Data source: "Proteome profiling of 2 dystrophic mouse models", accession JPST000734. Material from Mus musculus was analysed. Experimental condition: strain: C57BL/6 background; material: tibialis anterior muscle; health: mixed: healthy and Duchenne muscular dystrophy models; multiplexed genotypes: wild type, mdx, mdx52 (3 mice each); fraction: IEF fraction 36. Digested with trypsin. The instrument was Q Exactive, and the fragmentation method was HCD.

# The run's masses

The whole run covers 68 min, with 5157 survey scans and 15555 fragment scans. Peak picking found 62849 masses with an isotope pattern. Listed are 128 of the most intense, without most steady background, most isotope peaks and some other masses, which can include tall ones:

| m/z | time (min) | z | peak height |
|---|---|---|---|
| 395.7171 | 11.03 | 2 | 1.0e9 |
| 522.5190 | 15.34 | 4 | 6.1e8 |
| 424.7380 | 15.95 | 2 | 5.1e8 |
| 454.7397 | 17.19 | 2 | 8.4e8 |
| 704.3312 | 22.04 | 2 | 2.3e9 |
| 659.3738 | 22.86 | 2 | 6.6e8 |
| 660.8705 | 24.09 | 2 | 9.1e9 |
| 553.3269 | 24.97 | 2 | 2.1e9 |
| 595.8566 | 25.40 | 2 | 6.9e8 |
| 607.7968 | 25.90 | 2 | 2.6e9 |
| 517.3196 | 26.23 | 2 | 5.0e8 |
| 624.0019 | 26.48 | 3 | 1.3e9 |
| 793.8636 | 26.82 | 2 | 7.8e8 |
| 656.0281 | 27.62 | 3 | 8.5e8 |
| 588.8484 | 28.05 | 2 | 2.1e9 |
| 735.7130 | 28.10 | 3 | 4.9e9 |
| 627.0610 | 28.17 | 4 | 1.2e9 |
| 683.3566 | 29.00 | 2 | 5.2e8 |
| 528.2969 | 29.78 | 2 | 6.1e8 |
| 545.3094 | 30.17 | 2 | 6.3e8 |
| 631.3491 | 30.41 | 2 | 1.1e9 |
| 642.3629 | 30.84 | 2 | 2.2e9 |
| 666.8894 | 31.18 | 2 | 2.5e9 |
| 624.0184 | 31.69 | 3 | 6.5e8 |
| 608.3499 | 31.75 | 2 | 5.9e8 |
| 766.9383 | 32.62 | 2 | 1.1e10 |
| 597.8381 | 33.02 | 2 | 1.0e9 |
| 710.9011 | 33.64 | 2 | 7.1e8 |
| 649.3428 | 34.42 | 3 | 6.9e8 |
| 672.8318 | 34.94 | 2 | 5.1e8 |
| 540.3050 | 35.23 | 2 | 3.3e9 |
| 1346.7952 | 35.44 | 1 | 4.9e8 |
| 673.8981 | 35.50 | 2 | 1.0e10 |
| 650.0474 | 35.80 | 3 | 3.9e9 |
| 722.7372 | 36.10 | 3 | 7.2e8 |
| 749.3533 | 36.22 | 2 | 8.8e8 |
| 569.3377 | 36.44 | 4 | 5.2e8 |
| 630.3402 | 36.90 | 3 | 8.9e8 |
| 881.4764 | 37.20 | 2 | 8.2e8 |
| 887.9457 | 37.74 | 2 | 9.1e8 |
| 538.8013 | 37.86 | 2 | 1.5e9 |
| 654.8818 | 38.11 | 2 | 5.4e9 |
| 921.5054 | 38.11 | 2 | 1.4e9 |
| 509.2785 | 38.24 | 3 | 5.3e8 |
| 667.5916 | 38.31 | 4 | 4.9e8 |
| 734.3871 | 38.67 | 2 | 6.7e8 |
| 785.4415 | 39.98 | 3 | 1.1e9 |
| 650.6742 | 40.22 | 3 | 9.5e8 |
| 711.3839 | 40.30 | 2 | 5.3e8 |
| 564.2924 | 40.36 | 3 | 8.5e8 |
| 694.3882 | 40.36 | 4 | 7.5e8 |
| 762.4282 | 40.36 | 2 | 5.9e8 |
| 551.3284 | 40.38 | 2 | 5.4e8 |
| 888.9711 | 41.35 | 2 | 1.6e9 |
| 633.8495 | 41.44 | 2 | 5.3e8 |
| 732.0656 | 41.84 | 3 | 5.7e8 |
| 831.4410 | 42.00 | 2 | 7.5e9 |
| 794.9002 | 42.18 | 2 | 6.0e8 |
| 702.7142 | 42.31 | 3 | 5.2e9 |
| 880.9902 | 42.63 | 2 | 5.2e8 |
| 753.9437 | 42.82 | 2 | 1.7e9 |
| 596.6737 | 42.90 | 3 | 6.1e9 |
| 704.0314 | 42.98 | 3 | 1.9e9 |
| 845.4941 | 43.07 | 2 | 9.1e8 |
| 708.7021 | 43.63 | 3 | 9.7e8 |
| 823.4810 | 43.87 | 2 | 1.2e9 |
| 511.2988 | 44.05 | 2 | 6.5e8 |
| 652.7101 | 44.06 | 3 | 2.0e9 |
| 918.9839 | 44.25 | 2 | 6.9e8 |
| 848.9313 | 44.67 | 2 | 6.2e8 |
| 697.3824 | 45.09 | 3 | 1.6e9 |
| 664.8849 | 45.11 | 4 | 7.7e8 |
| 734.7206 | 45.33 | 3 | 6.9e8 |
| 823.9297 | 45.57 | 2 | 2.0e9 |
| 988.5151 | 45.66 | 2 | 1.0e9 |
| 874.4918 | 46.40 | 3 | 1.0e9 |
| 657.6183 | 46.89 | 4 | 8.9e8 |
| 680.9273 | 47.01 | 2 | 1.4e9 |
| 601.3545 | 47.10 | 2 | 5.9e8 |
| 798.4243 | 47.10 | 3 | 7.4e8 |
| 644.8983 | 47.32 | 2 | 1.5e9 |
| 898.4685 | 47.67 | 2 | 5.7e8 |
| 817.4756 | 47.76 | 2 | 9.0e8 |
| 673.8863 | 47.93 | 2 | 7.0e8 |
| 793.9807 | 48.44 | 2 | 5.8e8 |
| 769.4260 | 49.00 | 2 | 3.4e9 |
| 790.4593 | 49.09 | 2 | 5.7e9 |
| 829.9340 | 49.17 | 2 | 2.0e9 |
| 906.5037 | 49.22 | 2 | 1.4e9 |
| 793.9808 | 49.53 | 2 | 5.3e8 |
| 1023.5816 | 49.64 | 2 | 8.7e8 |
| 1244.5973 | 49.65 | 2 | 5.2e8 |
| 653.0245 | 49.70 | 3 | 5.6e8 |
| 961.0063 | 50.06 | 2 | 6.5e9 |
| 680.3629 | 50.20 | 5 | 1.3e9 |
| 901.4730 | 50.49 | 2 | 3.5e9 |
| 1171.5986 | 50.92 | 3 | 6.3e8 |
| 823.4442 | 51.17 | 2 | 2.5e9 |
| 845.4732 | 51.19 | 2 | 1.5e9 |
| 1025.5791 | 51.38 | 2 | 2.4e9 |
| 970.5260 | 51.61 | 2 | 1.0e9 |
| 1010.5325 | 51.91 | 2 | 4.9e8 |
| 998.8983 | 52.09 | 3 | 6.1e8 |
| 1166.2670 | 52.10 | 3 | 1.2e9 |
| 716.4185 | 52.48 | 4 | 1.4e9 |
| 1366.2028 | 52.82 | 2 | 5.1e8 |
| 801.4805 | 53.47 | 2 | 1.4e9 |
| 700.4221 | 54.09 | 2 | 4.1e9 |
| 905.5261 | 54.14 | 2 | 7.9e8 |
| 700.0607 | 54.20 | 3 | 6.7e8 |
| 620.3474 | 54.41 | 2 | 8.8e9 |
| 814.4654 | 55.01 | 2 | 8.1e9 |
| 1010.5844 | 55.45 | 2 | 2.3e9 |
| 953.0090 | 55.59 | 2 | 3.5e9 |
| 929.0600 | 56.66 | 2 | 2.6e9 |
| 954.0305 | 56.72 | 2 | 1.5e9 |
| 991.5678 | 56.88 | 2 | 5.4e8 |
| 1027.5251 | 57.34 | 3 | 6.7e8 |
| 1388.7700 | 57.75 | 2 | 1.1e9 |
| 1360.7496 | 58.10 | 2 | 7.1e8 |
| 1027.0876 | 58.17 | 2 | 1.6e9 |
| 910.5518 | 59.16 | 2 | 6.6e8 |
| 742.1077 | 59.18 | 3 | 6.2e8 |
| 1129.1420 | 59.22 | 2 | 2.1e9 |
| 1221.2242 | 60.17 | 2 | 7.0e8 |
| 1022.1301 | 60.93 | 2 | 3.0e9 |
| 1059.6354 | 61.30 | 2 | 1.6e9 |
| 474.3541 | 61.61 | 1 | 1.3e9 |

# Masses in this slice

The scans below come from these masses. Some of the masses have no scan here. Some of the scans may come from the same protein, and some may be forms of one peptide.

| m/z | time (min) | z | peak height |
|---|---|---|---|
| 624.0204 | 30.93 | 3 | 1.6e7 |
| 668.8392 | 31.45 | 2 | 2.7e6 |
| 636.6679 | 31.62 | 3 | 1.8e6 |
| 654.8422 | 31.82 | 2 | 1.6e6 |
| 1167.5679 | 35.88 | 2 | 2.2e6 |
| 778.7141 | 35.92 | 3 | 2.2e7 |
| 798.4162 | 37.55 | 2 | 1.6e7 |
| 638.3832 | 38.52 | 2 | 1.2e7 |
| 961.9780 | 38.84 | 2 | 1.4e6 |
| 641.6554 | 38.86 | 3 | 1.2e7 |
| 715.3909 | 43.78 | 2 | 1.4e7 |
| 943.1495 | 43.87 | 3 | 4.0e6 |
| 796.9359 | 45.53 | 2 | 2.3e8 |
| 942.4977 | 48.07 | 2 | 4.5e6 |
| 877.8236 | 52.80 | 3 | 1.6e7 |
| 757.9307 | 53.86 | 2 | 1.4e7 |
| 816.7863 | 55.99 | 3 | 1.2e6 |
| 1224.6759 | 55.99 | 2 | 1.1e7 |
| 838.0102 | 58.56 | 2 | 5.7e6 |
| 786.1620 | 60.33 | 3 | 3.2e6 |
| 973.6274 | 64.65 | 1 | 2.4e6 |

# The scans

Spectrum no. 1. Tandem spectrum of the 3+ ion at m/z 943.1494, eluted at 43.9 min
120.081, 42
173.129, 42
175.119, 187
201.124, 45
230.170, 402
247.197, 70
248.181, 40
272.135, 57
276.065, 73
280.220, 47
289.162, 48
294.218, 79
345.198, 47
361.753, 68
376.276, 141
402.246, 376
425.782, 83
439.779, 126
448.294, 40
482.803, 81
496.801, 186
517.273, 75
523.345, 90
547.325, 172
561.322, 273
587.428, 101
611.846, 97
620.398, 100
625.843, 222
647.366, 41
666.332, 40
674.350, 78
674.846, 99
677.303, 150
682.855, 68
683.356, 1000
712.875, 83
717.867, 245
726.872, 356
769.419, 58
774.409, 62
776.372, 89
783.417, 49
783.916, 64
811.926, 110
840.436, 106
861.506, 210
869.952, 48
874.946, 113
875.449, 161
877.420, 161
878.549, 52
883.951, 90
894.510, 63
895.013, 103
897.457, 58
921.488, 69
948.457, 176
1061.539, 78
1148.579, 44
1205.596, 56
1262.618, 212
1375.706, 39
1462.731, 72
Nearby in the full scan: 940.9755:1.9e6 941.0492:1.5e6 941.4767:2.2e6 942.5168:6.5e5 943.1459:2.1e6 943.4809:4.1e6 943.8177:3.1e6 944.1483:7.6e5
Peak annotations:
175.12 y1+ +R
289.16 y2+ +N
402.25 y3+ +I
517.27 y4+ +D
677.30 y5+ +C(+57.02)
776.37 y6+ +V
877.42 y7+ +T
948.46 y8+ +A
1061.54 y9+ +L
1148.58 y10+ +S
1205.60 y11+ +G
1262.62 y12+ +G
1375.71 y13+ +L
1462.73 y14+ +S
587.43 b1+ +(+229.16)-K(+229.16)
294.22 b1++
878.55 b3+ +YQ
439.78 b3++
496.80 b4++ +N
561.32 b5++ +E
625.84 b6++ +E
683.36 b7++ +D
726.87 b8++ +S
783.42 b9++ +L
811.93 b10++ +G
840.44 b11++ +G
883.95 b12++ +S
272.14 y2-NH3+
674.35 b7-H2O++
674.85 b7-NH3++
717.87 b8-H2O++
774.41 b9-H2O++
874.95 b12-H2O++
173.13 SL-CO internal
201.12 SL internal
276.07 C(+57.02)D internal
230.17 whole tag
783.92 b9++ isotope
875.45 b12-H2O++ isotope
Leading candidate: (+229.16)-K(+229.16)YQNEEDSLGGSLATVC(+57.02)DINR (99%)
Protein: 2-methoxy-6-polyprenyl-1,4-benzoquinol methylase, mitochondrial (Coq5, Q9CXI0)

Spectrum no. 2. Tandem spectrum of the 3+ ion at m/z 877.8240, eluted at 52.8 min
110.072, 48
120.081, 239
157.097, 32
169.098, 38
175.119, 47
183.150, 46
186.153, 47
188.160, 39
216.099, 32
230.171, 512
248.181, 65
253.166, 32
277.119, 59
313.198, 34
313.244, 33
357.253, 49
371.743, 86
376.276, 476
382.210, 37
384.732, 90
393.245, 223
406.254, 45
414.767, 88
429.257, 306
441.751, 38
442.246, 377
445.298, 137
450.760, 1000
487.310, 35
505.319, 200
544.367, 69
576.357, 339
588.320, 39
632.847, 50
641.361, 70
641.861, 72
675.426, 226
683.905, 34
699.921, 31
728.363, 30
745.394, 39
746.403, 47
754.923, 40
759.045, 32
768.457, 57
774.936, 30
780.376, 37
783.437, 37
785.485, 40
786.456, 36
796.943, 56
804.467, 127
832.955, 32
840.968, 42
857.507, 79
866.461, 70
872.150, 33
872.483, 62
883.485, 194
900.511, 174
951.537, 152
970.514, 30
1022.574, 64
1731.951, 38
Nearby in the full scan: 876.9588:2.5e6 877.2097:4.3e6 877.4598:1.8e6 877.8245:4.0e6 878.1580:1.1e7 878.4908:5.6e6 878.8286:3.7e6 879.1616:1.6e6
Peak annotations:
376.28 y1+ +K(+229.16)
505.32 y2+ +E
253.17 y2++
576.36 y3+ +A
675.43 y4+ +V
804.47 y5+ +E
951.54 y6+ +F
1022.57 y7+ +A
371.74 b4++
857.51 b5+ +D
429.26 b5++
840.97 b13++
487.31 y2-H2O+
786.46 y5-H2O+
796.94 b12-NH3++
970.51 b15-NH3++
872.15 prec-NH3+++
588.32 K(+229.16)DD internal
120.08 Imm-F
230.17 whole tag
872.48 prec-NH3+++ isotope
Leading candidate: LRK(+229.16)DDPVTNLNNAFEVAEK(+229.16) (99%)
Protein: Alpha-actinin-4 (Actn4, P57780)

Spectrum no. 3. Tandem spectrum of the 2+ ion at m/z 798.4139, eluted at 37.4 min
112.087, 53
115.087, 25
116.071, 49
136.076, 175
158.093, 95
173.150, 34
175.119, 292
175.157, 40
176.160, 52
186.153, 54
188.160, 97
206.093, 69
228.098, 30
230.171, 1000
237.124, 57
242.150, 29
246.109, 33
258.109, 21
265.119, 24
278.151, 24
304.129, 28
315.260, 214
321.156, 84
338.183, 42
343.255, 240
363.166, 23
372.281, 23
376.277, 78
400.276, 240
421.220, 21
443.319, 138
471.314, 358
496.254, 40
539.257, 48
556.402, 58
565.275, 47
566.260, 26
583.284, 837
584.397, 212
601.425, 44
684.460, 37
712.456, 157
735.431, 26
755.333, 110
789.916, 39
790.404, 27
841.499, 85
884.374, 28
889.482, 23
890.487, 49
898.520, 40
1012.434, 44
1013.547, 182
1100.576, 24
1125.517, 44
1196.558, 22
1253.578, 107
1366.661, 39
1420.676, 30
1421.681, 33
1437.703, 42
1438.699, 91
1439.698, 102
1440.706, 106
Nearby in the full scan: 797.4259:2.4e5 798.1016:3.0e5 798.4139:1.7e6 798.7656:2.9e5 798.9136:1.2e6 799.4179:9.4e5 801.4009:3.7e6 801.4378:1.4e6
Peak annotations:
175.12 y1+ +R
338.18 y2+ +Y
496.25 y4+ +GT
583.28 y5+ +S
755.33 y7+ +GD
884.37 y8+ +E
1012.43 y9+ +Q
1125.52 y10+ +L
1196.56 y11+ +A
1253.58 y12+ +G
343.26 b1+ +(+229.16)-L
400.28 b2+ +G
471.31 b3+ +A
584.40 b4+ +L
712.46 b5+ +Q
841.50 b6+ +E
898.52 b7+ +G
1013.55 b8+ +D
1100.58 b9+ +S
158.09 y1-NH3+
321.16 y2-NH3+
421.22 y3-H2O+
565.28 y5-H2O+
566.26 y5-NH3+
315.26 a1+
372.28 a2+
443.32 a3+
556.40 a4+
684.46 a5+
228.10 SGT-H2O internal
237.12 TY-CO internal
242.15 LQ internal
246.11 SGT internal
258.11 QE internal
265.12 TY internal
112.09 Imm-R-NH3
136.08 Imm-Y
230.17 whole tag
Leading candidate: (+229.16)-LGALQEGDSGTYR (99%)
Protein: Endothelial cell-selective adhesion molecule (Esam, Q925F2)

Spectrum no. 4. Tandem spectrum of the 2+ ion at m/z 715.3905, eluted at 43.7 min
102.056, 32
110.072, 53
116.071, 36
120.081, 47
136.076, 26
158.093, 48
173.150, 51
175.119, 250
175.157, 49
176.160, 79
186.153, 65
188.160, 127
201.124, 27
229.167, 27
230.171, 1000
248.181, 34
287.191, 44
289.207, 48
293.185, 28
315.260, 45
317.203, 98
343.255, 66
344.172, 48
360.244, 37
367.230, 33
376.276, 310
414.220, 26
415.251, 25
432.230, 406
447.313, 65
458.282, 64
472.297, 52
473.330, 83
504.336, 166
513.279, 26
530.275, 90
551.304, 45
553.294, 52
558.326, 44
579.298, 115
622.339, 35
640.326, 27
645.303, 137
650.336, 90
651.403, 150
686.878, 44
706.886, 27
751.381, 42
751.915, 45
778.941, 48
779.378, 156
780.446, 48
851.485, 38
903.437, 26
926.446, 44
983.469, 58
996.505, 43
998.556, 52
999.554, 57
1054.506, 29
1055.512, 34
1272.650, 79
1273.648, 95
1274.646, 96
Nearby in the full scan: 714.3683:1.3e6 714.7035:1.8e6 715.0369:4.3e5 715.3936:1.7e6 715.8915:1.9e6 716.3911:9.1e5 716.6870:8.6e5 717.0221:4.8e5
Peak annotations:
376.28 y1+ +K(+229.16)
447.31 y2+ +A
504.34 y3+ +G
651.40 y4+ +F
780.45 y5+ +E
851.49 y6+ +A
998.56 y7+ +F
317.20 b1+ +(+229.16)-S
432.23 b2+ +D
579.30 b3+ +F
650.34 b4+ +A
779.38 b5+ +E
926.45 b6+ +F
983.47 b7+ +G
1054.51 b8+ +A
414.22 b2-H2O+
289.21 a1+
551.30 a3+
622.34 a4+
751.38 a5+
102.06 Imm-E
120.08 Imm-F
230.17 whole tag
999.55 y7+ isotope
1055.51 b8+ isotope
Leading candidate: (+229.16)-SDFAEFGAK(+229.16) (99%)
Protein: Serine/threonine/tyrosine-interacting-like protein 2 (Styxl2, Q148W8)

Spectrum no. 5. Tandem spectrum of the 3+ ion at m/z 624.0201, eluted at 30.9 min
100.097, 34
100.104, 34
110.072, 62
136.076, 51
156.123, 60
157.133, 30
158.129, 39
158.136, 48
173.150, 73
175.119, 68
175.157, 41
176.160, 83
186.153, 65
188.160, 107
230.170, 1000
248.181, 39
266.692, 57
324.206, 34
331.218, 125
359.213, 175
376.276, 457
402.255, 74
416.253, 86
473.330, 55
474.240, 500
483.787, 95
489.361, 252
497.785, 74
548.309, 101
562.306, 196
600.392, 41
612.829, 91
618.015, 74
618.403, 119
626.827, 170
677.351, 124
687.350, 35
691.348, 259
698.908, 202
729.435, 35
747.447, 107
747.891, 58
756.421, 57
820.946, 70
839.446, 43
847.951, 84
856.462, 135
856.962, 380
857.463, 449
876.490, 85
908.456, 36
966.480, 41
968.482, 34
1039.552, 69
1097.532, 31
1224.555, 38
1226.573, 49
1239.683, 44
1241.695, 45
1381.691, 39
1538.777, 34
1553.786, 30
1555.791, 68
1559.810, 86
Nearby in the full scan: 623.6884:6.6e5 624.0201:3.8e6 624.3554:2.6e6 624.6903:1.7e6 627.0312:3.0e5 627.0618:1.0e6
Peak annotations:
376.28 y1+ +K(+229.16)
489.36 y2+ +I
618.40 y3+ +E
747.45 y4+ +E
876.49 y5+ +E
1039.55 y6+ +Y
698.91 y7++ +K(+229.16)
756.42 y8++ +D
359.21 b1+ +(+229.16)-E
474.24 b2+ +D
416.25 b3++ +K(+229.16)
497.79 b4++ +Y
562.31 b5++ +E
626.83 b6++ +E
1381.69 b7+ +E
691.35 b7++
747.89 b8++ +I
600.39 y3-H2O+
729.44 y4-H2O+
331.22 a1+
618.02 prec-H2O+++
136.08 Imm-Y
230.17 whole tag
Leading candidate: (+229.16)-EDK(+229.16)YEEEIK(+229.16) (99%)
Protein: Tropomyosin alpha-1 chain (Tpm1, P58771) (or a close relative)

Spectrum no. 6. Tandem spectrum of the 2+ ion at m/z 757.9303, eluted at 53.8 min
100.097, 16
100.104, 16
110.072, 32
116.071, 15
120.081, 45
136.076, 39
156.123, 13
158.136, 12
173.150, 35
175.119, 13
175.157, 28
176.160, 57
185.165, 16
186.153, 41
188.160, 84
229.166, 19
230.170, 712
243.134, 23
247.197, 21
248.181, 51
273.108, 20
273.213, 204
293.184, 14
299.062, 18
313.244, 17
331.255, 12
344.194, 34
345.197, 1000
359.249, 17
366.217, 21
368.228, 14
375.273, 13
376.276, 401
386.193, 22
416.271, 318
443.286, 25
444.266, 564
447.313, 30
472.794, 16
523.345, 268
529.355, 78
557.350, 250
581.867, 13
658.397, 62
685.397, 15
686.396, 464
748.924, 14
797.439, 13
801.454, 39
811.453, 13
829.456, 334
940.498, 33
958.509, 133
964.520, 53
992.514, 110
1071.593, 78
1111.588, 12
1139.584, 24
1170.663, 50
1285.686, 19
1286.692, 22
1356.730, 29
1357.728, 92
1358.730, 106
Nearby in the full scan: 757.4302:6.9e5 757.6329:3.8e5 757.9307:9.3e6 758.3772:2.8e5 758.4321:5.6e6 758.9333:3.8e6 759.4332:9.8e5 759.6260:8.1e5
Peak annotations:
376.28 y1+ +K(+229.16)
523.35 y2+ +F
958.51 y5+ +E(+14.02)EY
1071.59 y6+ +I
1170.66 y7+ +V
345.20 b1+ +(+229.16)-D
444.27 b2+ +V
557.35 b3+ +I
829.46 b5+ +E(+14.02)E
992.51 b6+ +Y
1139.58 b7+ +F
359.25 y1-NH3+
797.44 y4-H2O+
940.50 y5-H2O+
416.27 a2+
529.36 a3+
801.45 a5+
964.52 a6+
1111.59 a7+
748.92 prec-H2O++
273.11 E(+14.02)E internal
386.19 IE(+14.02)E internal
120.08 Imm-F
136.08 Imm-Y
230.17 whole tag
Leading candidate: (+229.16)-DVIE(+14.02)EYFK(+229.16) (85%); else (+229.16)-DVIEE(+14.02)YFK(+229.16) (5%)
Protein: Small ribosomal subunit protein eS12 (Rps12, P63323)

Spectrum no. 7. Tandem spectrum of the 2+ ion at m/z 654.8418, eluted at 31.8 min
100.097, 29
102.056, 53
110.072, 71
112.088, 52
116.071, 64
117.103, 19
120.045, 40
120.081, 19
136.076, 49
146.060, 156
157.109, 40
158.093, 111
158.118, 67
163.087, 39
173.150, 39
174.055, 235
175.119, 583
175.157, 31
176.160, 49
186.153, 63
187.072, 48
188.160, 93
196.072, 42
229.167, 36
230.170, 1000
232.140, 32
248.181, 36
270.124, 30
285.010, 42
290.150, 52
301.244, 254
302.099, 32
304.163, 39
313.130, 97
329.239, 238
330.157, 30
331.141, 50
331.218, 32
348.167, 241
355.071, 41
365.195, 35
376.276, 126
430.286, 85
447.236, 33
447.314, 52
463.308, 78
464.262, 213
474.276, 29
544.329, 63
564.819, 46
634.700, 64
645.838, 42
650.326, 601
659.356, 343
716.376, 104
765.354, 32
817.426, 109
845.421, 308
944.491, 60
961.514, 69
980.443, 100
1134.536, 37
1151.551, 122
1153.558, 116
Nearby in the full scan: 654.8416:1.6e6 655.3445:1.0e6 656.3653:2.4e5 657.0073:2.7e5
Peak annotations:
175.12 y1+ +R
365.20 y2+ +W(+3.99)
464.26 y3+ +V
650.33 y5+ +GE
765.35 y6+ +D
980.44 y8+ +TN
329.24 b1+ +(+229.16)-V
430.29 b2+ +T
544.33 b3+ +N
659.36 b4+ +D
716.38 b5+ +G
845.42 b6+ +E
944.49 b7+ +V
157.11 y1-H2O+
158.09 y1-NH3+
348.17 y2-NH3+
447.24 y3-NH3+
301.24 a1+
817.43 a6+
645.84 prec-H2O++
187.07 GE internal
290.15 VW(+3.99) internal
302.10 DGE internal
102.06 Imm-E
112.09 Imm-R-NH3
230.17 whole tag
Leading candidate: (+229.16)-VTNDGEVW(+3.99)R (90%)
Protein: Tetratricopeptide repeat protein 27 (Ttc27, Q8CD92)

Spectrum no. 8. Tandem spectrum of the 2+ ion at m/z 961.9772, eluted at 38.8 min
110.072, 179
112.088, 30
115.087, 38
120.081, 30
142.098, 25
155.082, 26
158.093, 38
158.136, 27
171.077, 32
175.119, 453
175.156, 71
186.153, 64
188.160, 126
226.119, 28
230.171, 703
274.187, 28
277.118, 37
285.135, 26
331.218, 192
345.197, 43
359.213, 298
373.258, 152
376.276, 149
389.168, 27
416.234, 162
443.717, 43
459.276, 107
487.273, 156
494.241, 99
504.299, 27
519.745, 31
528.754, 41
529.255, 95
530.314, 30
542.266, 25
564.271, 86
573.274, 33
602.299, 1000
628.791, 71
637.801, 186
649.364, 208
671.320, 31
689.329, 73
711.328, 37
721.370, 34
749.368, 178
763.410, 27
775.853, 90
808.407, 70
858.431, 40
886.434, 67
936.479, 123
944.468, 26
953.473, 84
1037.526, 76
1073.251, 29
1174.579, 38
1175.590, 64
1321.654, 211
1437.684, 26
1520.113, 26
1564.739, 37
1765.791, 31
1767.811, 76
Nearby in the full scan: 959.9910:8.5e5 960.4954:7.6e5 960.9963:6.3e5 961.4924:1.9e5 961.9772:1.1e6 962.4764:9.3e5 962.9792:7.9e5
Peak annotations:
175.12 y1+ +R
274.19 y2+ +V
373.26 y3+ +V
649.36 y5+ +FE
936.48 y8+ +SAE
1037.53 y9+ +T
1174.58 y10+ +H
1321.65 y11+ +F
1564.74 y14+ +GAD
359.21 b1+ +(+229.16)-E
416.23 b2+ +G
487.27 b3+ +A
602.30 b4+ +D
749.37 b5+ +F
886.43 b6+ +H
494.24 b7++ +T
573.27 b9++ +SA
637.80 b10++ +E
711.33 b11++ +F
775.85 b12++ +E
158.09 y1-NH3+
528.75 b8-H2O++
564.27 b9-H2O++
628.79 b10-H2O++
331.22 a1+
459.28 a3+
721.37 a5+
858.43 a6+
277.12 EF internal
285.14 FH internal
389.17 TSAE internal
110.07 Imm-H
112.09 Imm-R-NH3
120.08 Imm-F
230.17 whole tag
Leading candidate: (+229.16)-EGADFHTSAEFEVVR (99%)
Protein: Beta-centractin (Actr1b, Q8R5C5)

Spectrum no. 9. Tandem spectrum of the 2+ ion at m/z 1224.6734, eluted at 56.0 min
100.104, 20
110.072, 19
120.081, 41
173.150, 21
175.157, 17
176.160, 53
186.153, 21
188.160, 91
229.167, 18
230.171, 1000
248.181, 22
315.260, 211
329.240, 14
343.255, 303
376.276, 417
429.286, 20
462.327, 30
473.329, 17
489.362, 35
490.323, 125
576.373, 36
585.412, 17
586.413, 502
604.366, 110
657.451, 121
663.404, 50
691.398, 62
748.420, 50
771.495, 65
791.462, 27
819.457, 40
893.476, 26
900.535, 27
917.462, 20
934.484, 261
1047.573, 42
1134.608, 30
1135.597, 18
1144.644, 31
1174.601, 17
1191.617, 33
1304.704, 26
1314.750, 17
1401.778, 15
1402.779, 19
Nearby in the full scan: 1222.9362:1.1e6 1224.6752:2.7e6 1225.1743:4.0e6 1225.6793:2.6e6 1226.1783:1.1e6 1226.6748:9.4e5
Peak annotations:
376.28 y1+ +K(+229.16)
489.36 y2+ +L
586.41 y3+ +P
657.45 y4+ +A
771.50 y5+ +N
900.54 y6+ +E
1144.64 y8+ +TE(+14.02)
1314.75 y10+ +GI
1401.78 y11+ +S
343.26 b1+ +(+229.16)-I
490.32 b2+ +F
604.37 b3+ +N
691.40 b4+ +S
748.42 b5+ +G
819.46 b6+ +A
934.48 b7+ +D
1047.57 b8+ +L
1134.61 b9+ +S
1191.62 b10+ +G
1304.70 b11+ +I
917.46 b7-NH3+
1174.60 b10-NH3+
315.26 a1+
462.33 a2+
576.37 a3+
663.40 a4+
791.46 a6+
120.08 Imm-F
230.17 whole tag
1402.78 y11+ isotope
Leading candidate: (+229.16)-IFNSGADLSGITE(+14.02)ENAPLK(+229.16) (85%)
Protein: Alpha-1-antitrypsin 1-5 (Serpina1e, Q00898)

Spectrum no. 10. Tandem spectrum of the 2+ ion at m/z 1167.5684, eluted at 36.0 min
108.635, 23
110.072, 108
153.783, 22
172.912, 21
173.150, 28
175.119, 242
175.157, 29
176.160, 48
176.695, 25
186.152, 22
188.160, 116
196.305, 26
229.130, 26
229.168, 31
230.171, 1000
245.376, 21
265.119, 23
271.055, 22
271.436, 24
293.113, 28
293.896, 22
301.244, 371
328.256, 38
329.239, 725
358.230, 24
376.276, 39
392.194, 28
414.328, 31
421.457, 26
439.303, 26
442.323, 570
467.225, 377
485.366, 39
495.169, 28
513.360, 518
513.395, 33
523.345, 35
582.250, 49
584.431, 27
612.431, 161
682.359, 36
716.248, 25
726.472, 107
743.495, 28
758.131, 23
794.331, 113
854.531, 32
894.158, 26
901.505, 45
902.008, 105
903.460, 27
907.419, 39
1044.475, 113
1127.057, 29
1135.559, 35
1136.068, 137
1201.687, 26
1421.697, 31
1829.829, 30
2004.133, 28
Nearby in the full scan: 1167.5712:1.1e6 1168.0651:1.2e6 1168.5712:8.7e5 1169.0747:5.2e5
Peak annotations:
175.12 y1+ +R
467.23 y3+ +YE
582.25 y4+ +D
329.24 b1+ +(+229.16)-V
442.32 b2+ +L
513.36 b3+ +A
612.43 b4+ +V
726.47 b5+ +N
854.53 b6+ +Q
682.36 b10++
794.33 y6-CH4SO+
907.42 y7-CH4SO+
1044.48 y8-CH4SO+
301.24 a1+
414.33 a2+
485.37 a3+
584.43 a4+
265.12 YE-CO internal
293.11 YE internal
110.07 Imm-H
230.17 whole tag
Leading candidate: (+229.16)-VLAVNQENEHLM(+15.99)EDYER (99%)
Protein: Alpha-actinin-4 (Actn4, P57780)

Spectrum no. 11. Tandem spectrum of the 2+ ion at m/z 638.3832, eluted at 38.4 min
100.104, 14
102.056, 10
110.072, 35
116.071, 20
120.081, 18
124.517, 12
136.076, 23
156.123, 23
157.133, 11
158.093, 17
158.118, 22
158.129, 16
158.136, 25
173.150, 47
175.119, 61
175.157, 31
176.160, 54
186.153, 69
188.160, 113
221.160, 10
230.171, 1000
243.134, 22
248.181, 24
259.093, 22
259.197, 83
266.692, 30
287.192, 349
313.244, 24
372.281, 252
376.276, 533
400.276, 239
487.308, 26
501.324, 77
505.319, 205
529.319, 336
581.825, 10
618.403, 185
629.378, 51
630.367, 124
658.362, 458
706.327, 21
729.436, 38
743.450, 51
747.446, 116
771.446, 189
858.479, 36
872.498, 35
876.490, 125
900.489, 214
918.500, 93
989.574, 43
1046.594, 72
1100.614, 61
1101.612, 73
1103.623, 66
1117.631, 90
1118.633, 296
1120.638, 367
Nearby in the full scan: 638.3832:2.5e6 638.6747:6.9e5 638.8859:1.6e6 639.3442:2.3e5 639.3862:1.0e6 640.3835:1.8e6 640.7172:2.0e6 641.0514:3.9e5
Peak annotations:
376.28 y1+ +K(+229.16)
505.32 y2+ +E
618.40 y3+ +L
747.45 y4+ +E
876.49 y5+ +E
989.57 y6+ +I
287.19 b1+ +(+229.16)-G
400.28 b2+ +I
529.32 b3+ +E
658.36 b4+ +E
771.45 b5+ +L
900.49 b6+ +E
487.31 y2-H2O+
729.44 y4-H2O+
858.48 y5-H2O+
259.20 a1+
372.28 a2+
501.32 a3+
630.37 a4+
743.45 a5+
872.50 a6+
629.38 prec-H2O++
243.13 IE internal
259.09 EE internal
102.06 Imm-E
230.17 whole tag
Leading candidate: (+229.16)-GIEELEK(+229.16) (35%); else (+229.16)-GLEEIEK(+229.16) (30%); else (+229.16)-GLEELEK(+229.16) (30%)
Protein: Leukocyte elastase inhibitor C (Serpinb1c, Q5SV42) (or a close relative)

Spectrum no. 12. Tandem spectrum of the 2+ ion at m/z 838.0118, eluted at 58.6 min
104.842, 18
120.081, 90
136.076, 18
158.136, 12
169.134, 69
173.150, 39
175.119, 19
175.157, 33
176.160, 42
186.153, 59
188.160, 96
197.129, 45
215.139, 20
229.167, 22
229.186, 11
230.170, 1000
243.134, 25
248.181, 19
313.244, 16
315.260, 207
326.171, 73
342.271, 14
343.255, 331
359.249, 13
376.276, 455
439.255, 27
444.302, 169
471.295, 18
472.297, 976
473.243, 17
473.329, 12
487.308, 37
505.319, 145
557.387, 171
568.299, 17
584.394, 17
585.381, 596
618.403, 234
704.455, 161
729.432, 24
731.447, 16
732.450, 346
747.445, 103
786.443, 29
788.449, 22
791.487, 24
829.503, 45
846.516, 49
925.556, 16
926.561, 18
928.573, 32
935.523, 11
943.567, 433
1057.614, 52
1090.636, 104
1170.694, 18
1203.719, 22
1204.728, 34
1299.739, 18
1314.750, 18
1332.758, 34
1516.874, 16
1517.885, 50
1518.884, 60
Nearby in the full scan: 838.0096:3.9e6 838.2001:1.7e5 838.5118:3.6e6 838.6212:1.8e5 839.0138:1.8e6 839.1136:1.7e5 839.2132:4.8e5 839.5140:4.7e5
Peak annotations:
376.28 y1+ +K(+229.16)
505.32 y2+ +E
618.40 y3+ +L
747.45 y4+ +E
846.52 y5+ +V
943.57 y6+ +P
1090.64 y7+ +F
1203.72 y8+ +L
1332.76 y9+ +E
343.26 b1+ +(+229.16)-L
472.30 b2+ +E
585.38 b3+ +L
732.45 b4+ +F
829.50 b5+ +P
928.57 b6+ +V
1057.61 b7+ +E
1170.69 b8+ +L
1299.74 b9+ +E
359.25 y1-NH3+
487.31 y2-H2O+
729.43 y4-H2O+
925.56 y6-H2O+
1314.75 y9-H2O+
315.26 a1+
444.30 a2+
557.39 a3+
704.46 a4+
169.13 PV-CO internal
197.13 PV internal
215.14 EL-CO internal
243.13 EL internal
326.17 PVE internal
439.26 PVEL internal
473.24 FPVE internal
568.30 PVELE internal
120.08 Imm-F
230.17 whole tag
926.56 y6-H2O+ isotope
Leading candidate: (+229.16)-LELFPVELEK(+229.16) (99%)
Protein: Neurabin-2 (Ppp1r9b, Q6R891)

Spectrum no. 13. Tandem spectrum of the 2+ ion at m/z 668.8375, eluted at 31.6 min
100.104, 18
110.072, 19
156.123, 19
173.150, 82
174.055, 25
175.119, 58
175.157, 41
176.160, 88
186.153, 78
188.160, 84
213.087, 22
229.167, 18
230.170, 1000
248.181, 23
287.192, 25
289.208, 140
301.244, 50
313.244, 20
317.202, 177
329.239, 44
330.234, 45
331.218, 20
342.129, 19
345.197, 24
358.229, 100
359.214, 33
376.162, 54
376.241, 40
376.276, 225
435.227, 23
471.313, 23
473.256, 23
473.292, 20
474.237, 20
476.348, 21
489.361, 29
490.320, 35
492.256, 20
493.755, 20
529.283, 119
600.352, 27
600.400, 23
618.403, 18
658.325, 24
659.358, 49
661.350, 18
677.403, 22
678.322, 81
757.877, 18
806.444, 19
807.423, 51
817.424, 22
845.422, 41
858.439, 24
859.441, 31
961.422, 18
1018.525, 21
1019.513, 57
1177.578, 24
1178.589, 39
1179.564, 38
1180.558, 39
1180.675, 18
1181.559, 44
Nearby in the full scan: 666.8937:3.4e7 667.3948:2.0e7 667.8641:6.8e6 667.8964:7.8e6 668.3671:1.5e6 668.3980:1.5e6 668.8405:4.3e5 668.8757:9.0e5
Peak annotations:
175.12 y1+ +R
492.26 y3+ +VW(+31.99)
678.32 y5+ +GE
329.24 b1+ +(+229.16)-V
659.36 b4+ +TND
845.42 b6+ +GE
376.16 y2-NH3+
301.24 a1+
817.42 a6+
230.17 whole tag
Leading candidate: (+229.16)-VTNDGEVW(+31.99)R (40%)
Protein: Tetratricopeptide repeat protein 27 (Ttc27, Q8CD92), if the peptide is right

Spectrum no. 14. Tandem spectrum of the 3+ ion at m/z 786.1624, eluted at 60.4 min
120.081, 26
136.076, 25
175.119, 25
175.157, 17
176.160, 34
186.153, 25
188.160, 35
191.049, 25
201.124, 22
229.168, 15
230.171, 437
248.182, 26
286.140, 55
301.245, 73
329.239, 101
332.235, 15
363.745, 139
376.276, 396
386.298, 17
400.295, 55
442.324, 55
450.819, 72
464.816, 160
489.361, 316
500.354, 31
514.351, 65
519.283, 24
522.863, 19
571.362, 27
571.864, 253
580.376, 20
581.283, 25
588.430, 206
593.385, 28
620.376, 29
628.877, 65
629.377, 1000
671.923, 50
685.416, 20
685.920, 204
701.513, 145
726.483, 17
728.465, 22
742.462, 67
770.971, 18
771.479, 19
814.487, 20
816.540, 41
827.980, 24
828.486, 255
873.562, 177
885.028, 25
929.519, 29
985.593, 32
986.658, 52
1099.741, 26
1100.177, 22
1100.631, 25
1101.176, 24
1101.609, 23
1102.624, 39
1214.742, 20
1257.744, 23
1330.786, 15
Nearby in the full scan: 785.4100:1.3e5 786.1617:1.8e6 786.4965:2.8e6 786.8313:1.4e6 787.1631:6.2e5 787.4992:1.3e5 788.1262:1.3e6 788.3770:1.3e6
Peak annotations:
376.28 y1+ +K(+229.16)
489.36 y2+ +L
588.43 y3+ +V
701.51 y4+ +I
816.54 y5+ +D
873.56 y6+ +G
1099.74 y8+ +LI
329.24 b1+ +(+229.16)-V
442.32 b2+ +L
400.30 b3++ +K(+229.16)
464.82 b4++ +E
514.35 b5++ +V
571.86 b6++ +D
1257.74 b7+ +D
629.38 b7++
685.92 b8++ +L
742.46 b9++ +I
770.97 b10++ +G
828.49 b11++ +D
885.03 b12++ +I
620.38 b7-H2O++
301.25 a1+
286.14 IGD internal
230.17 whole tag
771.48 b10++ isotope
Leading candidate: (+229.16)-VLK(+229.16)EVDDLIGDIVLK(+229.16) (99%)
Protein: Bis(5'-adenosyl)-triphosphatase enpp4 (Enpp4, Q8BTJ4)

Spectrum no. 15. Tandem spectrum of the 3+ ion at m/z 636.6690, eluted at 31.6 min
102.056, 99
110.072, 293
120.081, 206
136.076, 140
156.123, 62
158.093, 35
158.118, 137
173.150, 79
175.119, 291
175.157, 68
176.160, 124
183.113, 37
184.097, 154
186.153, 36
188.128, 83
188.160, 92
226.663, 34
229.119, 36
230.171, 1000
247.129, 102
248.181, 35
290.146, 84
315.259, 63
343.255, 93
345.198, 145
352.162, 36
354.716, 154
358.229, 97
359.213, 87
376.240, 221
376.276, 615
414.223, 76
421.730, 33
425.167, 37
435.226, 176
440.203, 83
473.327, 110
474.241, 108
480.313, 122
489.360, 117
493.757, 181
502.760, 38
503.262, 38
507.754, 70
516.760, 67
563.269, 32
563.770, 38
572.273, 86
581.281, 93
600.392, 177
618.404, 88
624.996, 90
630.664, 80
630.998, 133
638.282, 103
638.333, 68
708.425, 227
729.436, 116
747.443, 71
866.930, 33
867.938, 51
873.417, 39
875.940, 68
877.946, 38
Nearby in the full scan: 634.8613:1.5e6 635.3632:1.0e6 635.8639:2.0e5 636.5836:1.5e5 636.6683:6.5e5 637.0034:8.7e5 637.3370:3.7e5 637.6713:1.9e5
Against scan 5, the neutral mass is about 37.95 Da heavier. Shared peaks include scan 5's b1+, y1+, y2+, y3+ and y4+. Shifted by that mass, divided by the ion's charge: scan 5's b3++ to 435.23, b4++ to 516.76, b5++ to 581.28.
Peak annotations:
376.28 y1+ +K(+229.16)
489.36 y2+ +I
618.40 y3+ +E
747.44 y4+ +E
359.21 b1+ +(+229.16)-E
435.23 b3++ +D(+37.95)K(+229.16)
516.76 b4++ +Y
581.28 b5++ +E
600.39 y3-H2O+
729.44 y4-H2O+
507.75 b4-H2O++
572.27 b5-H2O++
630.66 prec-H2O+++
631.00 prec-NH3+++
102.06 Imm-E
136.08 Imm-Y
230.17 whole tag
Leading candidate: (+229.16)-EDK(+229.16)YEEEIK(+229.16), carrying a calcium ion in place of two protons (+37.947 Da) at an undetermined site (90%)
Protein: Tropomyosin alpha-1 chain (Tpm1, P58771) (or a close relative)

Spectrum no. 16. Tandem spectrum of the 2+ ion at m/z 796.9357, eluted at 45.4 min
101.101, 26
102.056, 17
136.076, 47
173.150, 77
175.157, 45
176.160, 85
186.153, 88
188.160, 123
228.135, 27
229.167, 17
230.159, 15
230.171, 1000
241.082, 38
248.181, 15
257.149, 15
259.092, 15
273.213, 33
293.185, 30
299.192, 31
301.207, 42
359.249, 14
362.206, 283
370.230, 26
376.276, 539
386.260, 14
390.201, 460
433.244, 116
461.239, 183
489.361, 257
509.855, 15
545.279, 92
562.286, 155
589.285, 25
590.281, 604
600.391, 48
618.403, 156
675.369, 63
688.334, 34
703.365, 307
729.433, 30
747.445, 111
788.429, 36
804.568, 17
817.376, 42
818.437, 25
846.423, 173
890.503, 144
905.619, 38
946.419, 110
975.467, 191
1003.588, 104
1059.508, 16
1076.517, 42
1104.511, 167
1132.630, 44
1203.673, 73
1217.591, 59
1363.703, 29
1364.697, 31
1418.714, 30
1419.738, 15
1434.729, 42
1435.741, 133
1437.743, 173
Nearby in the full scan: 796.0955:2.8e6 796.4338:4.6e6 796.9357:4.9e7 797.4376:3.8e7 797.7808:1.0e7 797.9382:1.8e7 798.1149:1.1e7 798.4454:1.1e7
Peak annotations:
376.28 y1+ +K(+229.16)
489.36 y2+ +L
618.40 y3+ +E
747.45 y4+ +E
890.50 y5+ +E(+14.02)
1003.59 y6+ +L
1132.63 y7+ +E
1203.67 y8+ +A
390.20 b1+ +(+229.16)-C(+57.02)
461.24 b2+ +A
590.28 b3+ +E
703.37 b4+ +L
846.42 b5+ +E(+14.02)
975.47 b6+ +E
1104.51 b7+ +E
1217.59 b8+ +L
359.25 y1-NH3+
600.39 y3-H2O+
729.43 y4-H2O+
362.21 a1+
433.24 a2+
562.29 a3+
675.37 a4+
1076.52 a7+
241.08 EE-H2O internal
257.15 LE(+14.02) internal
259.09 EE internal
102.06 Imm-E
230.17 whole tag
Leading candidate: (+229.16)-C(+57.02)AELE(+14.02)EELK(+229.16) (90%)
Protein: Tropomyosin alpha-1 chain (Tpm1, P58771)

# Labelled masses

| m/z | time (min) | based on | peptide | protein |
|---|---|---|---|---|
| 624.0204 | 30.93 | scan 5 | (+229.16)-EDK(+229.16)YEEEIK(+229.16) | Tpm1 (or a close relative) |
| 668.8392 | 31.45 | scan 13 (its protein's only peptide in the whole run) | (+229.16)-VTNDGEVW(+31.99)R (only a guess) | Ttc27, if the peptide is right (rests on one peptide) |
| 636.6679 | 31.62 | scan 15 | (+229.16)-EDK(+229.16)YEEEIK(+229.16) and a calcium ion in place of two protons (+37.947 Da), position not fixed by the fragments | Tpm1 (or a close relative) |
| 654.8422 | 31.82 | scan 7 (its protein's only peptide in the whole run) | (+229.16)-VTNDGEVW(+3.99)R | Ttc27 (rests on one peptide) |
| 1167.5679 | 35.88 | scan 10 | (+229.16)-VLAVNQENEHLM(+15.99)EDYER | Actn4 |
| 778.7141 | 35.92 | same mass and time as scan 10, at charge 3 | (+229.16)-VLAVNQENEHLM(+15.99)EDYER | Actn4 |
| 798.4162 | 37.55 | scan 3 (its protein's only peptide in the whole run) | (+229.16)-LGALQEGDSGTYR | Esam (rests on one peptide) |
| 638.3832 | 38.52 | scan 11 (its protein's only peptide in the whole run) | (+229.16)-GIEELEK(+229.16) (I or L uncertain) | Serpinb1c (or a close relative) (rests on one peptide) |
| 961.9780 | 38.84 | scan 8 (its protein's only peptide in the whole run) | (+229.16)-EGADFHTSAEFEVVR | Actr1b (rests on one peptide) |
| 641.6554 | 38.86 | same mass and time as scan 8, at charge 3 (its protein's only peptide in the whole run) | (+229.16)-EGADFHTSAEFEVVR | Actr1b (rests on one peptide) |
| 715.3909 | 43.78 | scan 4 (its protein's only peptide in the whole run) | (+229.16)-SDFAEFGAK(+229.16) | Styxl2 (rests on one peptide) |
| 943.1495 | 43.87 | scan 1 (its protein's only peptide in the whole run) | (+229.16)-K(+229.16)YQNEEDSLGGSLATVC(+57.02)DINR | Coq5 (rests on one peptide) |
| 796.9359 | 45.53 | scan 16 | (+229.16)-C(+57.02)AELE(+14.02)EELK(+229.16) | Tpm1 |
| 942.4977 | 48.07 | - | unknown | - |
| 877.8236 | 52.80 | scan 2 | LRK(+229.16)DDPVTNLNNAFEVAEK(+229.16) | Actn4 |
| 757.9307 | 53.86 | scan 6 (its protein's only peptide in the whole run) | (+229.16)-DVIE(+14.02)EYFK(+229.16) (site uncertain) | Rps12 (rests on one peptide) |
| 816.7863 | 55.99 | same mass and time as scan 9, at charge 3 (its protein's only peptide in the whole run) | (+229.16)-IFNSGADLSGITE(+14.02)ENAPLK(+229.16) | Serpina1e (rests on one peptide) |
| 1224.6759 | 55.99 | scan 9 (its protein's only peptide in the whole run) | (+229.16)-IFNSGADLSGITE(+14.02)ENAPLK(+229.16) | Serpina1e (rests on one peptide) |
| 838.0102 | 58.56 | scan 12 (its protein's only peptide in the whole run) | (+229.16)-LELFPVELEK(+229.16) | Ppp1r9b (rests on one peptide) |
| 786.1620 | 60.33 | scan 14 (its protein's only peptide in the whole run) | (+229.16)-VLK(+229.16)EVDDLIGDIVLK(+229.16) | Enpp4 (rests on one peptide) |
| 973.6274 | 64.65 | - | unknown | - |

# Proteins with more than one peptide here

- Scans 2 and 10: 2 peptides of Alpha-actinin-4 (Actn4, P57780). These scans cover residues 216-234 and 285-301 of its 912 residues.
- Scans 5, 15 and 16: 2 peptides of Tropomyosin alpha-1 chain (Tpm1, P58771). These scans cover residues 190-198 and 218-226 of its 284 residues. 1 of the peptides could also come from a close relative.